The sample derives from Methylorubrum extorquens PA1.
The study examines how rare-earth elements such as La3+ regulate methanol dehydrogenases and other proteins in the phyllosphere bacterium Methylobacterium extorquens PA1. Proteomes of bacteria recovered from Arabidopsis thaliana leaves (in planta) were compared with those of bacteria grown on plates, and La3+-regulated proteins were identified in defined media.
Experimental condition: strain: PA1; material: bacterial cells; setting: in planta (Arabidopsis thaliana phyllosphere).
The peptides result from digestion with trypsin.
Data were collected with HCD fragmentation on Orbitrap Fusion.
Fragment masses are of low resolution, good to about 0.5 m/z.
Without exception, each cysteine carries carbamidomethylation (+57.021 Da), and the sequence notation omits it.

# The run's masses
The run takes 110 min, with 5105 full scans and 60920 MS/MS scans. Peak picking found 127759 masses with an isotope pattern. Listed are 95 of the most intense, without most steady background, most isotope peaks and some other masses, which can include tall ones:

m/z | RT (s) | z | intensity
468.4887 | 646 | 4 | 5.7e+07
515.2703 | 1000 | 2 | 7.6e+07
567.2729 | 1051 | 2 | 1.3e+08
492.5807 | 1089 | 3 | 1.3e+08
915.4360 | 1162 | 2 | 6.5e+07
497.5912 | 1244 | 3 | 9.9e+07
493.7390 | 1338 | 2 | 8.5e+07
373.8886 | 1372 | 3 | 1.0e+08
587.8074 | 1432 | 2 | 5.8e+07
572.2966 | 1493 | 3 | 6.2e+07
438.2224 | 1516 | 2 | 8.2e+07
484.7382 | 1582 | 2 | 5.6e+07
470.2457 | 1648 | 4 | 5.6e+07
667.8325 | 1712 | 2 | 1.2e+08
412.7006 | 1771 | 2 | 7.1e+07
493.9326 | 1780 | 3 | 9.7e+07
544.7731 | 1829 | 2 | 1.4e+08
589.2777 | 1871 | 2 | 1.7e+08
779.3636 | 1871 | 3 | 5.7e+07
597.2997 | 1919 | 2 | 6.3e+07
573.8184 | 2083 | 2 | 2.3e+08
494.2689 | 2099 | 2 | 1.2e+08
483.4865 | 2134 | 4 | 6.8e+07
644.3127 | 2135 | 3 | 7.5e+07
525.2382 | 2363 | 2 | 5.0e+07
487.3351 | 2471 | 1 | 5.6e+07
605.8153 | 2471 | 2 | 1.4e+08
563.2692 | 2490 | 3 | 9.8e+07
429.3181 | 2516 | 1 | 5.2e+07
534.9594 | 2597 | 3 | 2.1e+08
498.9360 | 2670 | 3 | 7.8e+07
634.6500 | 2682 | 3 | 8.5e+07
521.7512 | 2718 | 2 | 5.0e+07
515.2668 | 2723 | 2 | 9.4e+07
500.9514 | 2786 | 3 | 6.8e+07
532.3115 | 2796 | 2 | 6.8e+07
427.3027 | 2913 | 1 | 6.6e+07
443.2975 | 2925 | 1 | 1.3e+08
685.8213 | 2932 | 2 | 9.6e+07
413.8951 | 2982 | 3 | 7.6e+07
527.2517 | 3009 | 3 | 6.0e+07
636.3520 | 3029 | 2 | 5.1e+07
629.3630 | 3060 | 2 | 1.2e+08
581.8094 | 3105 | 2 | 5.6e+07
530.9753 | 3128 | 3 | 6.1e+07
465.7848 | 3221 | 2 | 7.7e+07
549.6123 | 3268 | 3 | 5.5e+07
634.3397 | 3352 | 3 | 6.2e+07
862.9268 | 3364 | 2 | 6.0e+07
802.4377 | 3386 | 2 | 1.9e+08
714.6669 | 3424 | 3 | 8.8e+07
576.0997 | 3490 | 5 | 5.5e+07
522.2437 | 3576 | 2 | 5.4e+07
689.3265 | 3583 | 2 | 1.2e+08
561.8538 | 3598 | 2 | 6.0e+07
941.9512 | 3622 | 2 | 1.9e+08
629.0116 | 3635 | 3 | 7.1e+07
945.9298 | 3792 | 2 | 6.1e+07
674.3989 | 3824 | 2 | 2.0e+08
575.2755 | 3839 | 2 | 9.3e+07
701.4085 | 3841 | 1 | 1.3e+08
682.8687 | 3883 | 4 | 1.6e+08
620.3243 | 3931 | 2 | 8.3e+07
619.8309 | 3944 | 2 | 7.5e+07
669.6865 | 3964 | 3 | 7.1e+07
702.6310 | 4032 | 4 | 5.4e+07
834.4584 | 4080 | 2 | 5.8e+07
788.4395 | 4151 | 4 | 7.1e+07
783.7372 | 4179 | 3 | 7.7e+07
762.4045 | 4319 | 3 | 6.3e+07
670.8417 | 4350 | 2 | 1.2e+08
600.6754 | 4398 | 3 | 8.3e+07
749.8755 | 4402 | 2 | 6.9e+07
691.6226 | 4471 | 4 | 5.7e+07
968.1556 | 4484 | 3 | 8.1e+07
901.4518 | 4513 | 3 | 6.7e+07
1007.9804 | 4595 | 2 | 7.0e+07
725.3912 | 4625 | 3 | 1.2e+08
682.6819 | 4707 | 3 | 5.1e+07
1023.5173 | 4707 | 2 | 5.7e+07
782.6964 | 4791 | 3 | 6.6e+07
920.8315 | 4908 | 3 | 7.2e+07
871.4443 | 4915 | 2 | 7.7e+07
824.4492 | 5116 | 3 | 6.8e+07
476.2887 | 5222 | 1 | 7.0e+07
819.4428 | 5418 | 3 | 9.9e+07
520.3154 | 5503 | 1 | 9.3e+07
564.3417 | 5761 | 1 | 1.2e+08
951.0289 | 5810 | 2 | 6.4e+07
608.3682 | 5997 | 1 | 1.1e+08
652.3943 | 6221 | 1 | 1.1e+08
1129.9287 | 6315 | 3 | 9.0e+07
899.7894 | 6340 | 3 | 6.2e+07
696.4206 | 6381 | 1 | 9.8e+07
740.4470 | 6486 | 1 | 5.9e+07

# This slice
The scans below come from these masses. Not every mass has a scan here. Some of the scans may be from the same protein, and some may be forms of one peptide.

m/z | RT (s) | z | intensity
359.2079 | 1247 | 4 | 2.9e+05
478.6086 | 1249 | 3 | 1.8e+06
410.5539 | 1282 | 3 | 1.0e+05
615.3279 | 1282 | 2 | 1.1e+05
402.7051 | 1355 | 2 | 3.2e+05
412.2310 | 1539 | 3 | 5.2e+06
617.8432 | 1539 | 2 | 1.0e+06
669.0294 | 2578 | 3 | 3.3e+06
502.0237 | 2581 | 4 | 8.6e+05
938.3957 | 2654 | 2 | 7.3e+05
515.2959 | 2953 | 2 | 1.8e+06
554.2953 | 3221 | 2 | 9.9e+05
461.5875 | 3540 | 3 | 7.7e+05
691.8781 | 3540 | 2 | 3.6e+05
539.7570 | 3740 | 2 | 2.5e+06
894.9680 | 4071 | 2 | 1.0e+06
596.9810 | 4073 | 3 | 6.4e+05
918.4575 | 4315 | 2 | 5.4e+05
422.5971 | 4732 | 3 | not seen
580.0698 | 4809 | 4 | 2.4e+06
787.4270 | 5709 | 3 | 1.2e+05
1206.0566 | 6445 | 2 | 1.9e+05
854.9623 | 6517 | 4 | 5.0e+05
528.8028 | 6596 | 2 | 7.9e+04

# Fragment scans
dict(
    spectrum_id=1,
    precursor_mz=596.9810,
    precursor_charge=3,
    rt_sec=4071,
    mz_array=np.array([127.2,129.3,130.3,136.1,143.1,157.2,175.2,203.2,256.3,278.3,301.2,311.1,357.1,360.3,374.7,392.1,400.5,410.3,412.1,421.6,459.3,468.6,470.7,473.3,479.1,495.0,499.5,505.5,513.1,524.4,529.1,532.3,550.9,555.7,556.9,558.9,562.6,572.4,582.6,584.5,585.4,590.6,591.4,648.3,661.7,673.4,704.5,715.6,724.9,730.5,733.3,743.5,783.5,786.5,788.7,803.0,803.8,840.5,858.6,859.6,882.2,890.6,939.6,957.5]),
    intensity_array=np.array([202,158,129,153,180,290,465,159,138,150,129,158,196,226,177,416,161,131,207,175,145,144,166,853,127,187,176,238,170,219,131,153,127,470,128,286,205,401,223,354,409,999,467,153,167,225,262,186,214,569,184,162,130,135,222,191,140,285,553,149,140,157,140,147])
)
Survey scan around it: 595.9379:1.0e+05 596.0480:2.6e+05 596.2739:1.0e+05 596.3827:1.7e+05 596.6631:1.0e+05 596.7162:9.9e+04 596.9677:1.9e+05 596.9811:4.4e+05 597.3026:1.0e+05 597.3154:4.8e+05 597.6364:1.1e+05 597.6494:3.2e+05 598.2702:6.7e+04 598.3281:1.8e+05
Interpretation: AMSSVEGAVVGAGTVLNAR 99%
Source protein: 2-dehydro-3-deoxy-phosphogluconate aldolase (Mchl_2283, B7KYC0, Methylorubrum extorquens)
Peak identities: 473.3 y_4, 730.5 y_7, 858.6 y_9, 175.2 y_1, 572.4 y_5, 157.2 y_1-H2O, 558.9 b_13(2+), 360.3 y_3, 673.4 y_6, 495.0 b_11(2+), 715.6 b_16(2+), 203.2 b_2, 957.5 y_10, 529.1 y_11(2+), 783.5 y_8-H2O

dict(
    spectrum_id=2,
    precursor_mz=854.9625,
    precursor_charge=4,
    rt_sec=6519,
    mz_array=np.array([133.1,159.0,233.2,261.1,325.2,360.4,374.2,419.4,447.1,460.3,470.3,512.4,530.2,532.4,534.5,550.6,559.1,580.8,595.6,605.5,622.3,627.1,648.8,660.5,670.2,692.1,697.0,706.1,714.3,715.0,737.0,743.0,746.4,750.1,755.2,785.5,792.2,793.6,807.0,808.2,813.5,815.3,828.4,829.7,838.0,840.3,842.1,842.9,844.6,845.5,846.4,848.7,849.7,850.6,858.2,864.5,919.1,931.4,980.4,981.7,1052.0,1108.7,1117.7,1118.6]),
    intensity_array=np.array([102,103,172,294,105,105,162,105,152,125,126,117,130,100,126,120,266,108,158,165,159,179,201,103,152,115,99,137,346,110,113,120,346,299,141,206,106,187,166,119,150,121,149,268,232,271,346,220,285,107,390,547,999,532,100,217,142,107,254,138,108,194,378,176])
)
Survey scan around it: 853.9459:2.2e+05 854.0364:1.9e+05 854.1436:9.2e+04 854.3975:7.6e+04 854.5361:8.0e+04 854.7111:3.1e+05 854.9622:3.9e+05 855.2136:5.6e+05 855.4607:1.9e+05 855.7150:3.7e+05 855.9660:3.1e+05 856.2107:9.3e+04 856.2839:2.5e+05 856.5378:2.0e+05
Interpretation: FIVSPGLTAPLTEAALTSGVPYLPGVATSADIMR picked at isotope +1 90%
Source protein: 2-dehydro-3-deoxy-phosphogluconate aldolase (Mchl_2283, B7KYC0, Methylorubrum extorquens)
Peak identities: 846.4 y_8-H2O, 1117.7 y_11, 746.4 y_14(2+), 842.1 b_17(2+), 714.3 b_7, 261.1 b_2, 864.5 y_8, 793.6 y_7, 1118.6 y_11+i, 233.2 a_2, 447.1 b_4, 534.5 y_4, 419.4 y_3, 360.4 b_3

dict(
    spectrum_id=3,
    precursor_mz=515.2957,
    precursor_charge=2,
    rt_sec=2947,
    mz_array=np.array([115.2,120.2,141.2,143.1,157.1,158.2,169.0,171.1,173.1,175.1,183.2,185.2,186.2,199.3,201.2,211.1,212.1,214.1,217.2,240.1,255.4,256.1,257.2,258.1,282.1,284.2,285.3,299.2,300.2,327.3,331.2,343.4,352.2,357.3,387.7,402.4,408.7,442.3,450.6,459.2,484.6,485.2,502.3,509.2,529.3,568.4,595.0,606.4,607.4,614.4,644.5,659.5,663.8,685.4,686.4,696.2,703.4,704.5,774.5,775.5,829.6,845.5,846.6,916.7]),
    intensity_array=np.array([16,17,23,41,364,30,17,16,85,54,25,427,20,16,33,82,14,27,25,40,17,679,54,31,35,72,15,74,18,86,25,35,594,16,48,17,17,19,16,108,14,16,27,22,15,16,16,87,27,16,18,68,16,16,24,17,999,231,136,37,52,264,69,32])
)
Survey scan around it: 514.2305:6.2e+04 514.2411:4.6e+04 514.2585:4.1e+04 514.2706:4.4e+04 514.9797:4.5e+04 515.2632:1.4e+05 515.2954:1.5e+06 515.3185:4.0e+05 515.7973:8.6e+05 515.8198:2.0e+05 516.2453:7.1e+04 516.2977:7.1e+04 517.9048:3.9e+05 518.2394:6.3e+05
Interpretation: ALAAPFGQVR 99%
Source protein: 2-dehydro-3-deoxy-phosphogluconate aldolase (Mchl_2283, B7KYC0, Methylorubrum extorquens)
Peak identities: 703.4 y_6, 256.1 b_3, 352.2 y_6(2+), 185.2 b_2, 157.1 a_2 or y_1-H2O, 845.5 y_8, 704.5 y_6+i, 774.5 y_7, 459.2 y_4, 606.4 y_5, 327.3 b_4, 299.2 a_4, 846.6 y_8+i, 175.1 y_1, 387.7 y_7(2+), 775.5 y_7+i, 607.4 y_5+i, 686.4 y_6-NH3

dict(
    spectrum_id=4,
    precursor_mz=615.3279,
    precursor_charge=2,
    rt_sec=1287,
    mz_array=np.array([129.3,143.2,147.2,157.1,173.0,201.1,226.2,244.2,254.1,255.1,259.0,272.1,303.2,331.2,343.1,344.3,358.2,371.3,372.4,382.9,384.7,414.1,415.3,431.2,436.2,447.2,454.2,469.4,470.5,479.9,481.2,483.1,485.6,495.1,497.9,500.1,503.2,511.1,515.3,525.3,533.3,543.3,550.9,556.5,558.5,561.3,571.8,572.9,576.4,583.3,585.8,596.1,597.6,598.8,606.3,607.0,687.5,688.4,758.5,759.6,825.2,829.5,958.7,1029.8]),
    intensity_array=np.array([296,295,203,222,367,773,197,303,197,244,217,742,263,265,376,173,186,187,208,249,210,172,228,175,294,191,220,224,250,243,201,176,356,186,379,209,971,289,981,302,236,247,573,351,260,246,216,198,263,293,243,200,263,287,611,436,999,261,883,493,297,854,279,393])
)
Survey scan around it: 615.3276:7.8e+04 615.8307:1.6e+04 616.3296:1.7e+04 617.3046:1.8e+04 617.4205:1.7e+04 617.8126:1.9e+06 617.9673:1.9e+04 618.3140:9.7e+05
Interpretation: EAAEAAALAERK 99%
Source protein: Uncharacterized protein (KEC54_22240, A0A1P8QPV4, Methylorubrum extorquens)
Peak identities: 687.5 y_6, 515.3 y_10(2+), 503.2 y_4, 758.5 y_7, 829.5 y_8, 201.1 b_2, 272.1 b_3, 606.3 precursor-H2O(2+), 550.9 y_11(2+), 759.6 y_7+i, 1029.8 y_10, 173.0 a_2, 244.2 a_3, 525.3 b_6-H2O, 958.7 y_9, 303.2 y_2, 688.4 y_6+i, 543.3 b_6, 479.9 y_9(2+), 415.3 y_3-NH3 or y_8(2+), 454.2 b_5-H2O, 147.2 y_1, 254.1 b_3-H2O

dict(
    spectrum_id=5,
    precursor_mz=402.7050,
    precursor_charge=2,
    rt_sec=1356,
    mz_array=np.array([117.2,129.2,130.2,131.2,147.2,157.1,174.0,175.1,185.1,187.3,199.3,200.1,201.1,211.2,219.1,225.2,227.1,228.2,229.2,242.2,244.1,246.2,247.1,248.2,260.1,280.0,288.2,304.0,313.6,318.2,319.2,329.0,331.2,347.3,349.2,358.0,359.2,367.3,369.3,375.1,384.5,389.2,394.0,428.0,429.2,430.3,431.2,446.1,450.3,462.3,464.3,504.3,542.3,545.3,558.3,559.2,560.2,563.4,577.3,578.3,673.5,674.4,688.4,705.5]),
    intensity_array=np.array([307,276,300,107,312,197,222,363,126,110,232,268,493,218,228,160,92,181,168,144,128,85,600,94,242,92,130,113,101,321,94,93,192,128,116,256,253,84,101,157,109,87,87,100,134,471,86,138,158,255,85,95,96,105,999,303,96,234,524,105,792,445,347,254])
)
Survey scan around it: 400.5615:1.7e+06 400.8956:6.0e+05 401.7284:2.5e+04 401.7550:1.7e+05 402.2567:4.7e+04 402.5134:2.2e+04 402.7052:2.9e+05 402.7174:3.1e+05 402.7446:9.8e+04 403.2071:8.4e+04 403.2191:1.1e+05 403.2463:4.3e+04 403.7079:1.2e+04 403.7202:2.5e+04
Interpretation: MDGAALAR 99%
Source protein: Response regulator (KEC54_21285, A0AAX3WDY0, Methylorubrum extorquens)
Peak identities: 558.3 y_6, 673.5 y_7, 247.1 b_2, 430.3 y_4, 674.4 y_7+i, 175.1 y_1, 359.2 y_3, 219.1 a_2, 157.1 y_1-H2O, 228.2 y_2-H2O, 375.1 b_4, 446.1 b_5, 304.0 b_3, 394.0 precursor-H2O(2+), 431.2 y_4+i, 246.2 y_2

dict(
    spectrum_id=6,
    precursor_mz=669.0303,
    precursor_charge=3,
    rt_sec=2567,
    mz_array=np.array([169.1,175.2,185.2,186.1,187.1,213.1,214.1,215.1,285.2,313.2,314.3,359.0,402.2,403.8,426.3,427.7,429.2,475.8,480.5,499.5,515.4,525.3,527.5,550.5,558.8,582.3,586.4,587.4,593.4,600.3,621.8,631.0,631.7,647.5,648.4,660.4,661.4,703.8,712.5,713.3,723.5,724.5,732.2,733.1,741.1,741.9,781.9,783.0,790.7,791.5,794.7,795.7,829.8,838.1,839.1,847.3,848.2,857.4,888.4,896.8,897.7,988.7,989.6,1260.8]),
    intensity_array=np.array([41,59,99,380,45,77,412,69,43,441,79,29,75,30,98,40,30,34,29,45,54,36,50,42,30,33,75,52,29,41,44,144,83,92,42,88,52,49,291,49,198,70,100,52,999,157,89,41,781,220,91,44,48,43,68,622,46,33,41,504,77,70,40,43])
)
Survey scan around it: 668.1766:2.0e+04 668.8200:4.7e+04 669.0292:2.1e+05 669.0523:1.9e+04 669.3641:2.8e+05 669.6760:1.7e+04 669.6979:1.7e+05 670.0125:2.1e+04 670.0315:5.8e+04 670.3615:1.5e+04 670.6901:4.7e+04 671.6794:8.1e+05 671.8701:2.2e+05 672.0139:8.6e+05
Interpretation: NVVIVGYGSQGHAHALNLR 99%
Source protein: Ketol-acid reductoisomerase (NADP(+)) (ilvC, A9VZF3, Methylorubrum extorquens)
Peak identities: 741.1 y_14(2+), 790.7 y_15(2+), 847.3 y_16(2+), 896.8 y_17(2+), 313.2 b_3, 214.1 b_2, 186.1 a_2, 712.5 y_13(2+), 723.5 y_6, 631.0 y_12(2+), 426.3 b_4, 794.7 y_7, 402.2 y_3, 586.4 y_5, 724.5 y_6+i, 988.7 y_9, 175.2 y_1, 515.4 y_4, 795.7 y_7+i, 1260.8 y_12, 285.2 a_3, 989.6 y_9+i, 525.3 b_5, 582.3 b_6, 558.8 y_10(2+)

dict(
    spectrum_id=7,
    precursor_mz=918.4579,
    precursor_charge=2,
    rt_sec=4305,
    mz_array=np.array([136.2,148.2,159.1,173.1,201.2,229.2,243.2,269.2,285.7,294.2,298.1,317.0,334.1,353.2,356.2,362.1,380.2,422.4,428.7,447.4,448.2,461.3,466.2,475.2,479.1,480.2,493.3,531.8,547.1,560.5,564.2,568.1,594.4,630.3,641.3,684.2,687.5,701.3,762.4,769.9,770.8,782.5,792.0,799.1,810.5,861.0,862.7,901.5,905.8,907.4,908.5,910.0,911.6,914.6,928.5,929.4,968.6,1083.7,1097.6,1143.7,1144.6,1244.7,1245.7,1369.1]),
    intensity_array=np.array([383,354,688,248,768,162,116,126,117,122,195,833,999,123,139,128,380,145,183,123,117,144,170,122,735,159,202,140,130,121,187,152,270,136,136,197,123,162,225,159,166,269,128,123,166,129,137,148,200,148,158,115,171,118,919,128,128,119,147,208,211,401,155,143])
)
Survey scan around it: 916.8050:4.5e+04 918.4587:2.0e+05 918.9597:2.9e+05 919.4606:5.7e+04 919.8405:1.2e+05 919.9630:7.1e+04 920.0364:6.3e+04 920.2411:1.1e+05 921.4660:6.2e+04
Interpretation: VTYDITSKPPGTIEWE 98%
Source protein: GMP synthase [glutamine-hydrolyzing] (guaA, A0A1S1P2W7, Methylorubrum extorquens)
Peak identities: 334.1 y_2, 928.5 y_8, 201.2 b_2, 479.1 b_4, 159.1 imm W, 1244.7 y_11, 136.2 imm Y, 148.2 y_1, 173.1 a_2, 762.4 b_7-H2O, 1143.7 y_10, 480.2 b_4+i, 908.5 b_8, 1245.7 y_11+i, 461.3 b_4-H2O, 929.4 y_8+i

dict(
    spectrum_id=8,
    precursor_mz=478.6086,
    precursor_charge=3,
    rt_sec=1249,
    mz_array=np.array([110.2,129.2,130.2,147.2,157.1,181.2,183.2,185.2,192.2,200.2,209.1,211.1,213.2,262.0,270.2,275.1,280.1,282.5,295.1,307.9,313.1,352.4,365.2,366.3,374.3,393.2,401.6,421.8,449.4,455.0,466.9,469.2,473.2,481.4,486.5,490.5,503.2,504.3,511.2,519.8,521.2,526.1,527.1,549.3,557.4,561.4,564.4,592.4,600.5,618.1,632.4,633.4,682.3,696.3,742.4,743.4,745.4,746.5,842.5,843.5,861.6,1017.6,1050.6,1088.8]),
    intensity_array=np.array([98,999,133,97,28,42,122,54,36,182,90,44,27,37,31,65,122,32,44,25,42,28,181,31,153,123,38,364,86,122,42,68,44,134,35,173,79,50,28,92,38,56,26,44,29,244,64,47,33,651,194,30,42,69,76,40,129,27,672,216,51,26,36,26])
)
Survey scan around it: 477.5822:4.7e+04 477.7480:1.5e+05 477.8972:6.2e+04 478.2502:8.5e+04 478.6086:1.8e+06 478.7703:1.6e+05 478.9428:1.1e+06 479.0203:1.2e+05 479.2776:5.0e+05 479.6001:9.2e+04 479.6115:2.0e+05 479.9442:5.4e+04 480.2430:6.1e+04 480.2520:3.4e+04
Interpretation: AKLAAHPIEEVGAK 99%
Source protein: Ketol-acid reductoisomerase (NADP(+)) (ilvC, A9VZF3, Methylorubrum extorquens)
Peak identities: 129.2 y_1-H2O, 842.5 y_8, 618.1 y_12(2+), 421.8 y_8(2+), 561.4 y_11(2+), 843.5 y_8+i, 632.4 y_6, 200.2 b_2, 490.5 y_9(2+), 374.3 y_4, 481.4 y_9-H2O(2+), 745.4 y_7, 393.2 b_8-H2O(2+) or b_8-NH3(2+), 183.2 b_2-NH3, 455.0 y_13(3+), 110.2 imm H, 147.2 y_1, 503.2 y_5, 564.4 a_6, 592.4 b_6, 313.1 b_3, 1050.6 y_10, 633.4 y_6+i, 746.5 y_7+i

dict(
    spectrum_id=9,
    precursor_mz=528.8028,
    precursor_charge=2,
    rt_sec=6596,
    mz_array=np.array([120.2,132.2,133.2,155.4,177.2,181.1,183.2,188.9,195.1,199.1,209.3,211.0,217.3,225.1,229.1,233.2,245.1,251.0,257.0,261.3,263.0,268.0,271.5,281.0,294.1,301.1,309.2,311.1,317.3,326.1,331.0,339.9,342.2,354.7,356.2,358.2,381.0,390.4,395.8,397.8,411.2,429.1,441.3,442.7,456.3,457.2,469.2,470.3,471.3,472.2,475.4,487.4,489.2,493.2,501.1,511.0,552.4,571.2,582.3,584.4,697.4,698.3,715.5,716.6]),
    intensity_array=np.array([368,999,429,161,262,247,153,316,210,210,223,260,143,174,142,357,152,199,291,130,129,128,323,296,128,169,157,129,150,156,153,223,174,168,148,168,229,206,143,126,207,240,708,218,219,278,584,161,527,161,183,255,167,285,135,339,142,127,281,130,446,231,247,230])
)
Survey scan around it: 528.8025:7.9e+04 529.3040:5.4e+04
Interpretation: EPFILDPLL 98%
Source protein: Lipoprotein (KEC54_10150, A0A1P8QVV4, Methylorubrum extorquens)
Peak identities: 132.2 y_1, 469.2 b_4-H2O, 697.4 b_6-H2O, 120.2 imm F, 582.3 b_5-H2O, 457.2 y_4, 487.4 b_4, 715.5 b_6, 698.3 b_6-H2O+i, 209.3 b_2-H2O, 199.1 a_2, 342.2 y_3, 470.3 b_4-H2O+i, 245.1 y_2, 356.2 b_3-H2O

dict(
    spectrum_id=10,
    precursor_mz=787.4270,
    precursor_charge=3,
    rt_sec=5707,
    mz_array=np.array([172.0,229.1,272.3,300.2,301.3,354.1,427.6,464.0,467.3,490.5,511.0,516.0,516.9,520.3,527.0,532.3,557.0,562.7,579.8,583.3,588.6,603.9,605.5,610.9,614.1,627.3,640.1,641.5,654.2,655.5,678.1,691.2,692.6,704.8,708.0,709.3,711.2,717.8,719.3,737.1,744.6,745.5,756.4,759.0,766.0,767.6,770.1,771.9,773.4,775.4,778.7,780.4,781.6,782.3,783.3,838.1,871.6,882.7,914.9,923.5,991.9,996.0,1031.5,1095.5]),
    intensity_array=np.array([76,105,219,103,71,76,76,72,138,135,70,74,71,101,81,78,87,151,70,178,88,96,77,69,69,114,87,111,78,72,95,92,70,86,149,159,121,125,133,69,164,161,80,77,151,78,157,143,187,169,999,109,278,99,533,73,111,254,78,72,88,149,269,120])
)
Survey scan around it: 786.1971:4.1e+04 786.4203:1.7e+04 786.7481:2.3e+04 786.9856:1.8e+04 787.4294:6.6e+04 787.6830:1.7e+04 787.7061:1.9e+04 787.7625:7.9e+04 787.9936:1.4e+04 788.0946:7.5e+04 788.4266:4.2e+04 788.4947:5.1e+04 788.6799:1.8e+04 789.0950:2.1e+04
Interpretation: (+43.01)-QGAALLFAHGLNVHFNLIEPR 90%
Source protein: Ketol-acid reductoisomerase (NADP(+)) (ilvC, A9VZF3, Methylorubrum extorquens)
Peak identities: 781.6 precursor-H2O(3+), 1031.5 y_18(2+), 882.7 y_15(2+), 272.3 y_2, 773.4 y_13(2+), 744.6 b_7, 996.0 y_17(2+), 467.3 b_5-NH3, 1095.5 y_20(2+), 627.3 y_5, 871.6 y_7-NH3, 229.1 b_2, 300.2 b_3, 172.0 b_1, 737.1 b_14(2+)

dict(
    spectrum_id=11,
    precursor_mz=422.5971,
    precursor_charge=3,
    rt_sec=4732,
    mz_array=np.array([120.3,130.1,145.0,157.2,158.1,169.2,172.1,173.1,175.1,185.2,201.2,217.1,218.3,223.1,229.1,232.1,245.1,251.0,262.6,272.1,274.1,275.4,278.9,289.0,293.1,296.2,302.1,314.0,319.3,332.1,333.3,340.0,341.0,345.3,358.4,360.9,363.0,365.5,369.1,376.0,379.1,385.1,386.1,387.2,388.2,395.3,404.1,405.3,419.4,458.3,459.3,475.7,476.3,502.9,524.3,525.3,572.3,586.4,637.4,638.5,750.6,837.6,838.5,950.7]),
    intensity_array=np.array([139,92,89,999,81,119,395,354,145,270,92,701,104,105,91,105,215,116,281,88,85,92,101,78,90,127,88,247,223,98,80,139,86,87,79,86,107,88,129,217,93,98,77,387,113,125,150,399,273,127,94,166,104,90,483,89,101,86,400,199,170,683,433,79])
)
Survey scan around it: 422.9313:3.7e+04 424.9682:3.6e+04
Interpretation: ALMISLLHLVR 99%
Source protein: MFS transporter (KEC54_27000, A0AAX3WGX6, Methylorubrum extorquens)
Peak identities: 157.2 a_2, 837.6 y_7, 524.3 y_4, 838.5 y_7+i, 637.4 y_5, 387.2 y_3, 419.4 y_7(2+), 185.2 b_2, 319.3 y_5(2+), 376.0 y_6(2+), 638.5 y_5+i, 750.6 y_6, 475.7 y_8(2+), 175.1 y_1, 251.0 y_6(3+), 388.2 y_3+i, 525.3 y_4+i, 274.1 y_2, 950.7 y_8

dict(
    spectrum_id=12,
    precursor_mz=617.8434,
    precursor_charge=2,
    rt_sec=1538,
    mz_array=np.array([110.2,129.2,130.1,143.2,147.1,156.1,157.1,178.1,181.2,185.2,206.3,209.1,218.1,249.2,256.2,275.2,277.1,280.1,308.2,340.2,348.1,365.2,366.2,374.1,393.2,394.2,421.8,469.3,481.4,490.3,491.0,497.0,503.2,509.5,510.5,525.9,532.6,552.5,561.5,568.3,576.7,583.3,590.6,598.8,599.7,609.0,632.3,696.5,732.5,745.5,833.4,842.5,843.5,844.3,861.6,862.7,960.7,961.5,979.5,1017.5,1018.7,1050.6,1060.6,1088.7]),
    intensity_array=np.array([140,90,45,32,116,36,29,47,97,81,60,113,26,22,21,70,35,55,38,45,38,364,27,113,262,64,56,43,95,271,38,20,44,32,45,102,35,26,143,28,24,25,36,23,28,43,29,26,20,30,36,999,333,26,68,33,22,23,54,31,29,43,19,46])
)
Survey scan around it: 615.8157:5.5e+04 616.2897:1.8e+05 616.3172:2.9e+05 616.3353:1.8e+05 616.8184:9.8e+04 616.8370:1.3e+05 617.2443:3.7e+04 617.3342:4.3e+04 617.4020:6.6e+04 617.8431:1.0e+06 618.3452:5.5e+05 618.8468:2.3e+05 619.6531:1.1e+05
Compared with scan 8, this peptide measures about 199.13 Da lighter. Recurring here: that scan's y_4, y_5, y_6, y_7, y_8, y_8(2+), y_10 and y_11(2+). Moved by the same mass: scan 8's b_6 to 393.2 (b_4 here).
Interpretation: LAAHPIEEVGAK 99%
Source protein: Ketol-acid reductoisomerase (NADP(+)) (ilvC, A9VZF3, Methylorubrum extorquens)
Peak identities: 842.5 y_8, 365.2 a_4, 843.5 y_8+i, 490.3 b_5, 393.2 b_4, 561.5 y_11(2+), 110.2 imm H, 147.1 y_1, 374.1 y_4, 525.9 y_10(2+), 129.2 y_1-H2O or y_3-H2O(2+), 185.2 b_2, 275.2 y_3, 861.6 b_8, 394.2 b_4+i, 421.8 y_8(2+), 979.5 y_9, 1088.7 b_11, 503.2 y_5, 609.0 precursor-H2O(2+), 1050.6 y_10, 862.7 b_8+i, 1017.5 b_10, 745.5 y_7, 632.3 y_6, 218.1 y_2, 961.5 y_9-H2O, 960.7 b_9, 256.2 b_3, 732.5 b_7, 1060.6 a_11

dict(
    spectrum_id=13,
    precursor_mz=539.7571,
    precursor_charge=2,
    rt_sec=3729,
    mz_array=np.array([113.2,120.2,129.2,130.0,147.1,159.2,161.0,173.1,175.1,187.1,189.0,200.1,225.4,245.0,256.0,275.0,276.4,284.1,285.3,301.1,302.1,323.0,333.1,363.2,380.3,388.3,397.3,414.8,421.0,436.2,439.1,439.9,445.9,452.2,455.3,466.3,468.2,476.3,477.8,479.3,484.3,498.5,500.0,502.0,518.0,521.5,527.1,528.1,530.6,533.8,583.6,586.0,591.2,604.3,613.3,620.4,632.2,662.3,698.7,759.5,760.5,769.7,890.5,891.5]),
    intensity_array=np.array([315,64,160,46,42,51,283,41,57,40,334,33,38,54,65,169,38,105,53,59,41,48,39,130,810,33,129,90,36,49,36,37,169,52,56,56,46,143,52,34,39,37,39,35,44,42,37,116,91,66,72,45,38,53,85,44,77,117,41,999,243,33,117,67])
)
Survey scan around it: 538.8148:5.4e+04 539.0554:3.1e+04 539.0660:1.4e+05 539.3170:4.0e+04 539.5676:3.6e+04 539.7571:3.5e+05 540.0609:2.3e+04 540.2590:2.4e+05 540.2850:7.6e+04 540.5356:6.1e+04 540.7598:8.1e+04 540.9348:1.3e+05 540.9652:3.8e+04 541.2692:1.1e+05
Interpretation: GMMPWISEK 99%
Source protein: Ketol-acid reductoisomerase (NADP(+)) (ilvC, A9VZF3, Methylorubrum extorquens)
Peak identities: 759.5 y_6, 380.3 y_6(2+), 189.0 b_2, 161.0 a_2, 760.5 y_6+i, 445.9 y_7(2+), 476.3 y_4, 363.2 y_3, 662.3 y_5, 890.5 y_7, 530.6 precursor-H2O(2+), 891.5 y_7+i, 159.2 imm W, 147.1 y_1

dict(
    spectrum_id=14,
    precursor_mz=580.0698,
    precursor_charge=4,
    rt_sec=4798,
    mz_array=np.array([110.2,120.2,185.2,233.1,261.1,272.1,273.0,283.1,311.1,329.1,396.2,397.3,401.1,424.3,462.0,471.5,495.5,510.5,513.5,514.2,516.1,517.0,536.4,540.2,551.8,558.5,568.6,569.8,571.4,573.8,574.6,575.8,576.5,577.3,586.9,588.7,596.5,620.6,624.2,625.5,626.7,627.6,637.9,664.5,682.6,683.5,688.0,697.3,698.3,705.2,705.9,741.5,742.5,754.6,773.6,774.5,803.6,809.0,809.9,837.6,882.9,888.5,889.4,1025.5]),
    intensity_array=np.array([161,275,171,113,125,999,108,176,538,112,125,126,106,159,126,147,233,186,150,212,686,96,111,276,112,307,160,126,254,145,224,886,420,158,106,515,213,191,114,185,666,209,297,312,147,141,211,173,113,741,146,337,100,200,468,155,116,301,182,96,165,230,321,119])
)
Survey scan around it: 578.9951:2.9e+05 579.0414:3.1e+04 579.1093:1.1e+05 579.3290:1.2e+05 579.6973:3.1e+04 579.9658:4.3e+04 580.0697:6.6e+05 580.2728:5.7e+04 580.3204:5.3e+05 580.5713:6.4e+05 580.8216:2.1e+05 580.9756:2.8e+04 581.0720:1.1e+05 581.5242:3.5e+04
Compared with scan 10, this peptide measures about 43.01 Da lighter. Shared peaks include that scan's y_2, y_13(2+) and y_15(2+).
Interpretation: QGAALLFAHGLNVHFNLIEPR 99%
Source protein: Ketol-acid reductoisomerase (NADP(+)) (ilvC, A9VZF3, Methylorubrum extorquens)
Peak identities: 272.1 y_2, 575.8 precursor-H2O(4+), 705.2 y_12(2+), 516.1 y_13(3+), 626.7 y_16(3+), 588.7 y_15(3+) or b_12-H2O(2+), 773.6 y_13(2+), 741.5 y_6, 664.5 y_17(3+), 809.0 y_14(2+), 120.2 imm F, 888.5 y_7, 514.2 y_4, 688.0 y_18(3+), 882.9 y_15(2+), 110.2 imm H, 424.3 b_5-NH3, 513.5 y_8(2+), 1025.5 y_8, 536.4 b_6-H2O, 401.1 y_3, 742.5 y_6+i

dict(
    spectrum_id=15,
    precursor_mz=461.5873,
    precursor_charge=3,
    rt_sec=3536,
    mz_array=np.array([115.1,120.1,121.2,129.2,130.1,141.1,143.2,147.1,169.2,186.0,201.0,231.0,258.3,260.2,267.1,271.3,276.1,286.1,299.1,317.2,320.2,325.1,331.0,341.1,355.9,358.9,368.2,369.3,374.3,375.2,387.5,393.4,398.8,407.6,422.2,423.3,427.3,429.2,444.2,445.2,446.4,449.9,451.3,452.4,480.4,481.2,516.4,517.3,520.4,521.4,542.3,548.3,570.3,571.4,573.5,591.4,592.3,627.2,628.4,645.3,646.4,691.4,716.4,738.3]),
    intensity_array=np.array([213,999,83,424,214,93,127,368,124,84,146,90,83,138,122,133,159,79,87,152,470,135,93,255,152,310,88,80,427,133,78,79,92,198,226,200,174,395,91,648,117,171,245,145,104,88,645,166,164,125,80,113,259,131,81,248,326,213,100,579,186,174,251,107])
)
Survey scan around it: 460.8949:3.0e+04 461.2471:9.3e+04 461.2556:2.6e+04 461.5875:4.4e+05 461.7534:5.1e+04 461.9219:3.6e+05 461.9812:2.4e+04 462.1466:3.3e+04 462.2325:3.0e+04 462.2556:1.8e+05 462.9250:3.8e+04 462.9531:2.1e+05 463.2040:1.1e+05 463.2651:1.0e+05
Interpretation: FKFFPAEAAGGLK 99%
Source protein: 2-dehydro-3-deoxy-phosphogluconate aldolase (Mchl_2283, B7KYC0, Methylorubrum extorquens)
Peak identities: 120.1 imm F, 445.2 y_5, 516.4 y_6, 645.3 y_7, 374.3 y_4, 129.2 y_1-H2O, 147.1 y_1, 358.9 y_8(2+), 570.3 b_4, 716.4 y_8, 646.4 y_7+i, 427.3 y_5-H2O, 517.3 y_6+i, 317.2 y_3, 260.2 y_2, 375.2 y_4+i, 571.4 b_4+i, 446.4 y_5+i, 738.3 b_6, 286.1 b_4(2+)

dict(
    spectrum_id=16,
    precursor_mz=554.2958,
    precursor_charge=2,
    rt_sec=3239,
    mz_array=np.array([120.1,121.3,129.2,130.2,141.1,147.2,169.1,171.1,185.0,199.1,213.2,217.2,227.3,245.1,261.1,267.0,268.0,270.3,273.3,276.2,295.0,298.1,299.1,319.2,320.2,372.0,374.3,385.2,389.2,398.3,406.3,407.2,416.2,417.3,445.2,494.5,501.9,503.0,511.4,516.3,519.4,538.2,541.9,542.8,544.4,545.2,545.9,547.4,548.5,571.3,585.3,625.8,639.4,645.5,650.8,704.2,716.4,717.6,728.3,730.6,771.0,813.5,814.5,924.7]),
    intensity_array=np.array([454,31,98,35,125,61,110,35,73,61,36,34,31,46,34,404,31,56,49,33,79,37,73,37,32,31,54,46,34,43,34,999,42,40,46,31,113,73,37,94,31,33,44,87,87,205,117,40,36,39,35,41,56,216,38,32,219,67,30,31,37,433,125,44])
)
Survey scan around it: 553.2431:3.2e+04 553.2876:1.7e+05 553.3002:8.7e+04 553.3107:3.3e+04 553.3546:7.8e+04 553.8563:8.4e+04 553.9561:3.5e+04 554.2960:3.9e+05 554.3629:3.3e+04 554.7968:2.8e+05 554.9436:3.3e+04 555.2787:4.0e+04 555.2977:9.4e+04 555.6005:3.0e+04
Against scan 15, this peptide measures about 275.16 Da lighter. Shared peaks include that scan's y_1, y_6, y_7 and y_8.
Interpretation: FFPAEAAGGLK 99%
Source protein: 2-dehydro-3-deoxy-phosphogluconate aldolase (Mchl_2283, B7KYC0, Methylorubrum extorquens)
Peak identities: 407.2 y_9(2+), 813.5 y_9, 267.0 a_2, 716.4 y_8, 645.5 y_7, 545.2 precursor-H2O(2+), 814.5 y_9+i, 129.2 y_1-H2O, 516.3 y_6, 717.6 y_8+i, 147.2 y_1

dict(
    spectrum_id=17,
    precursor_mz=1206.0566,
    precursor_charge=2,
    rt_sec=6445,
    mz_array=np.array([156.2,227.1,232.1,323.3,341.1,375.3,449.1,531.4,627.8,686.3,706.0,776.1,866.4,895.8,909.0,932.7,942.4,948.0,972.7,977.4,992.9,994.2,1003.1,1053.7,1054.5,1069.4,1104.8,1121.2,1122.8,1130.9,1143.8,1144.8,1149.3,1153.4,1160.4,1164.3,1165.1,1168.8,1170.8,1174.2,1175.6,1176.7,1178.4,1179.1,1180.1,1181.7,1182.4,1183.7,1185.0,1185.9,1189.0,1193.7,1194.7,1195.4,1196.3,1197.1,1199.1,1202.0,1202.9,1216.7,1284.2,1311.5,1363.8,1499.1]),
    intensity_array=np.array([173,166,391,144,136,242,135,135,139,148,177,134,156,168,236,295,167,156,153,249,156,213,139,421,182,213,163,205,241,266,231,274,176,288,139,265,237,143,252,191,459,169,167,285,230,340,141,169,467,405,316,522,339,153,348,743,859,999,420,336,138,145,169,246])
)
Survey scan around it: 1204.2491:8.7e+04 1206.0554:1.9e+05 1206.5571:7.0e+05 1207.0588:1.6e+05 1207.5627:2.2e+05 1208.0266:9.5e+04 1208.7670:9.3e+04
Interpretation: AVTSVDGMTADFYPFDMAFLGR 90%
Source protein: GMP synthase [glutamine-hydrolyzing] (guaA, A0A1S1P2W7, Methylorubrum extorquens)
Peak identities: 1197.1 precursor-H2O(2+), 1053.7 y_9, 232.1 y_2, 1216.7 y_10, 1170.8 y_21(2+), 977.4 y_17(2+), 1121.2 y_20(2+), 1054.5 y_9+i, 1363.8 y_11, 341.1 b_4-H2O

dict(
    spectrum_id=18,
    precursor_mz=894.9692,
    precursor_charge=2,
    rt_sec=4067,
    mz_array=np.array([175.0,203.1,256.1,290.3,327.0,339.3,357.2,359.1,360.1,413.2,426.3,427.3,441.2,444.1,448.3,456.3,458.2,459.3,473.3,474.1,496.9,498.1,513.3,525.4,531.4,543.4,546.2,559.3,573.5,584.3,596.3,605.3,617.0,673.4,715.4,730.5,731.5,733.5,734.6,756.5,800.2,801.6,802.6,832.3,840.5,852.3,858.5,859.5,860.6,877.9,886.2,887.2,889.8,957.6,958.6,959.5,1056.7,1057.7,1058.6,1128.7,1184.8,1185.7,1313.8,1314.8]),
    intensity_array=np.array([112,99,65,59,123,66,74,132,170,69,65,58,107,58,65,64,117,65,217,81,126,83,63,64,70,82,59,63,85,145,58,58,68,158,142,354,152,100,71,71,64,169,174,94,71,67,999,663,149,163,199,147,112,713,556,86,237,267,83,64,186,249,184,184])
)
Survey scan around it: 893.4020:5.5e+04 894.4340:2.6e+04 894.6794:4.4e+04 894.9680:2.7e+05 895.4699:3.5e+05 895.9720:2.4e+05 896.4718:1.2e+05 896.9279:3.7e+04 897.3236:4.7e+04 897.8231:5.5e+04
The same neutral mass as scan 1, in a different charge state and at about the same time. The peaks in common include scan 1's b_2, y_3, y_4, y_6, y_7, y_9 and y_10.
Interpretation: AMSSVEGAVVGAGTVLNAR 99%
Source protein: 2-dehydro-3-deoxy-phosphogluconate aldolase (Mchl_2283, B7KYC0, Methylorubrum extorquens)
Peak identities: 858.5 y_9, 957.6 y_10, 859.5 y_9+i, 958.6 y_10+i, 730.5 y_7, 1056.7 y_11, 473.3 y_4, 886.2 precursor-H2O(2+), 1184.8 y_13, 1314.8 y_14+i, 1313.8 y_14, 360.1 y_3, 801.6 y_8, 673.4 y_6, 731.5 y_7+i, 715.4 b_8-H2O, 359.1 b_4-H2O, 458.2 b_5-H2O, 175.0 y_1 or a_2, 733.5 b_8, 203.1 b_2, 832.3 b_9, 474.1 y_4+i, 840.5 y_9-H2O, 448.3 a_5, 456.3 y_4-NH3, 290.3 b_3, 605.3 b_6

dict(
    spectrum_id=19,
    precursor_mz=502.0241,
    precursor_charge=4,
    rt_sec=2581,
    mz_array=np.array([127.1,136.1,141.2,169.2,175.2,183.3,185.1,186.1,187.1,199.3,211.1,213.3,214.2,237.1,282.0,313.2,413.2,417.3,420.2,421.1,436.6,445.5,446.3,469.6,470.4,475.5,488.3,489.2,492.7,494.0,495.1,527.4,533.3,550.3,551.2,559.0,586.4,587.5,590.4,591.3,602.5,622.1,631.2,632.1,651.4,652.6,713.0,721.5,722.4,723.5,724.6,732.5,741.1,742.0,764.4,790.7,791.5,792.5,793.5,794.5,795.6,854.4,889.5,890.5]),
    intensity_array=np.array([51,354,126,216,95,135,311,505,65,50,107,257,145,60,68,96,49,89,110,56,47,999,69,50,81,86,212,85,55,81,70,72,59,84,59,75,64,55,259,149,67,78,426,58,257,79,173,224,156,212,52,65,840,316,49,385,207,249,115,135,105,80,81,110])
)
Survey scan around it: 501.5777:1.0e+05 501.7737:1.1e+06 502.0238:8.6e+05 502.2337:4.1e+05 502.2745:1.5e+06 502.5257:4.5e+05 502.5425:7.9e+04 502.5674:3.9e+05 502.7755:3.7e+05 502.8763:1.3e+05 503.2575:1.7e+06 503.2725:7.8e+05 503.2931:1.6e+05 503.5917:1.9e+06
The same neutral mass as scan 6, in a different charge state and at about the same time. Shared peaks include scan 6's b_3, y_1, y_5, y_6, y_7, y_10(2+), y_14(2+) and y_15(2+).
Interpretation: NVVIVGYGSQGHAHALNLR 99%
Source protein: Ketol-acid reductoisomerase (NADP(+)) (ilvC, A9VZF3, Methylorubrum extorquens)
Peak identities: 445.5 b_9(2+), 741.1 y_14(2+), 186.1 a_2, 631.2 y_12(2+) or y_18(3+), 790.7 y_15(2+), 136.1 imm Y, 723.5 y_6, 794.5 y_7, 313.2 b_3, 175.2 y_1, 475.5 y_13(3+), 889.5 b_9, 559.0 y_10(2+), 602.5 y_11(2+), 586.4 y_5, 724.6 y_6+i

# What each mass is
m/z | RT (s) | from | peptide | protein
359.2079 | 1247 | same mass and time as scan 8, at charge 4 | AKLAAHPIEEVGAK | ilvC
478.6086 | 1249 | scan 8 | AKLAAHPIEEVGAK | ilvC
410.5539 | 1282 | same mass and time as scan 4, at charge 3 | EAAEAAALAERK | Uncharacterized protein (A0A1P8QPV4)
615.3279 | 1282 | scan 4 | EAAEAAALAERK | Uncharacterized protein (A0A1P8QPV4)
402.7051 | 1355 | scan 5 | MDGAALAR | Response regulator (A0AAX3WDY0)
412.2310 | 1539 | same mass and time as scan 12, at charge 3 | LAAHPIEEVGAK | ilvC
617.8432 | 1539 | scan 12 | LAAHPIEEVGAK | ilvC
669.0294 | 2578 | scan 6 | NVVIVGYGSQGHAHALNLR | ilvC
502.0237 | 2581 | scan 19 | NVVIVGYGSQGHAHALNLR | ilvC
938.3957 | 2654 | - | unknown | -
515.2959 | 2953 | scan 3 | ALAAPFGQVR | 2-dehydro-3-deoxy-phosphogluconate aldolase (B7KYC0)
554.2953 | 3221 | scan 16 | FFPAEAAGGLK | 2-dehydro-3-deoxy-phosphogluconate aldolase (B7KYC0)
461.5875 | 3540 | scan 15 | FKFFPAEAAGGLK | 2-dehydro-3-deoxy-phosphogluconate aldolase (B7KYC0)
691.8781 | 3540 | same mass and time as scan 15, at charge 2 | FKFFPAEAAGGLK | 2-dehydro-3-deoxy-phosphogluconate aldolase (B7KYC0)
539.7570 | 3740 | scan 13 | GMMPWISEK | ilvC
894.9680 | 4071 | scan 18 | AMSSVEGAVVGAGTVLNAR | 2-dehydro-3-deoxy-phosphogluconate aldolase (B7KYC0)
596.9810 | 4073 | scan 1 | AMSSVEGAVVGAGTVLNAR | 2-dehydro-3-deoxy-phosphogluconate aldolase (B7KYC0)
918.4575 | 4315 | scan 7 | VTYDITSKPPGTIEWE | guaA
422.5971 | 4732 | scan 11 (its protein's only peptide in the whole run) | ALMISLLHLVR | MFS transporter (A0AAX3WGX6) (rests on one peptide)
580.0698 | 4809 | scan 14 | QGAALLFAHGLNVHFNLIEPR | ilvC
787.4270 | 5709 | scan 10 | (+43.01)-QGAALLFAHGLNVHFNLIEPR | ilvC
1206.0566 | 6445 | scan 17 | AVTSVDGMTADFYPFDMAFLGR | guaA
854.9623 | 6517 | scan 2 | FIVSPGLTAPLTEAALTSGVPYLPGVATSADIMR picked at isotope +1 | 2-dehydro-3-deoxy-phosphogluconate aldolase (B7KYC0)
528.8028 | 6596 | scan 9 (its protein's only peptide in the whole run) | EPFILDPLL | Lipoprotein (A0A1P8QVV4) (rests on one peptide)

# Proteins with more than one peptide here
- Scans 1, 2, 3, 15, 16 and 18: 5 peptides of 2-dehydro-3-deoxy-phosphogluconate aldolase (Mchl_2283, B7KYC0, Methylorubrum extorquens). These scans cover residues 55-73, 85-118, 127-139 and 143-152 of its 206 residues.
- Scans 6, 8, 10, 12, 13, 14 and 19: 5 peptides of Ketol-acid reductoisomerase (NADP(+)) (ilvC, A9VZF3, Methylorubrum extorquens). These scans cover residues 18-36, 100-120, 307-320 and 323-331 of its 339 residues.
- Scans 7 and 17: 2 peptides of GMP synthase [glutamine-hydrolyzing] (guaA, A0A1S1P2W7, Methylorubrum extorquens). These scans cover residues 470-491 and 506-521 of its 521 residues.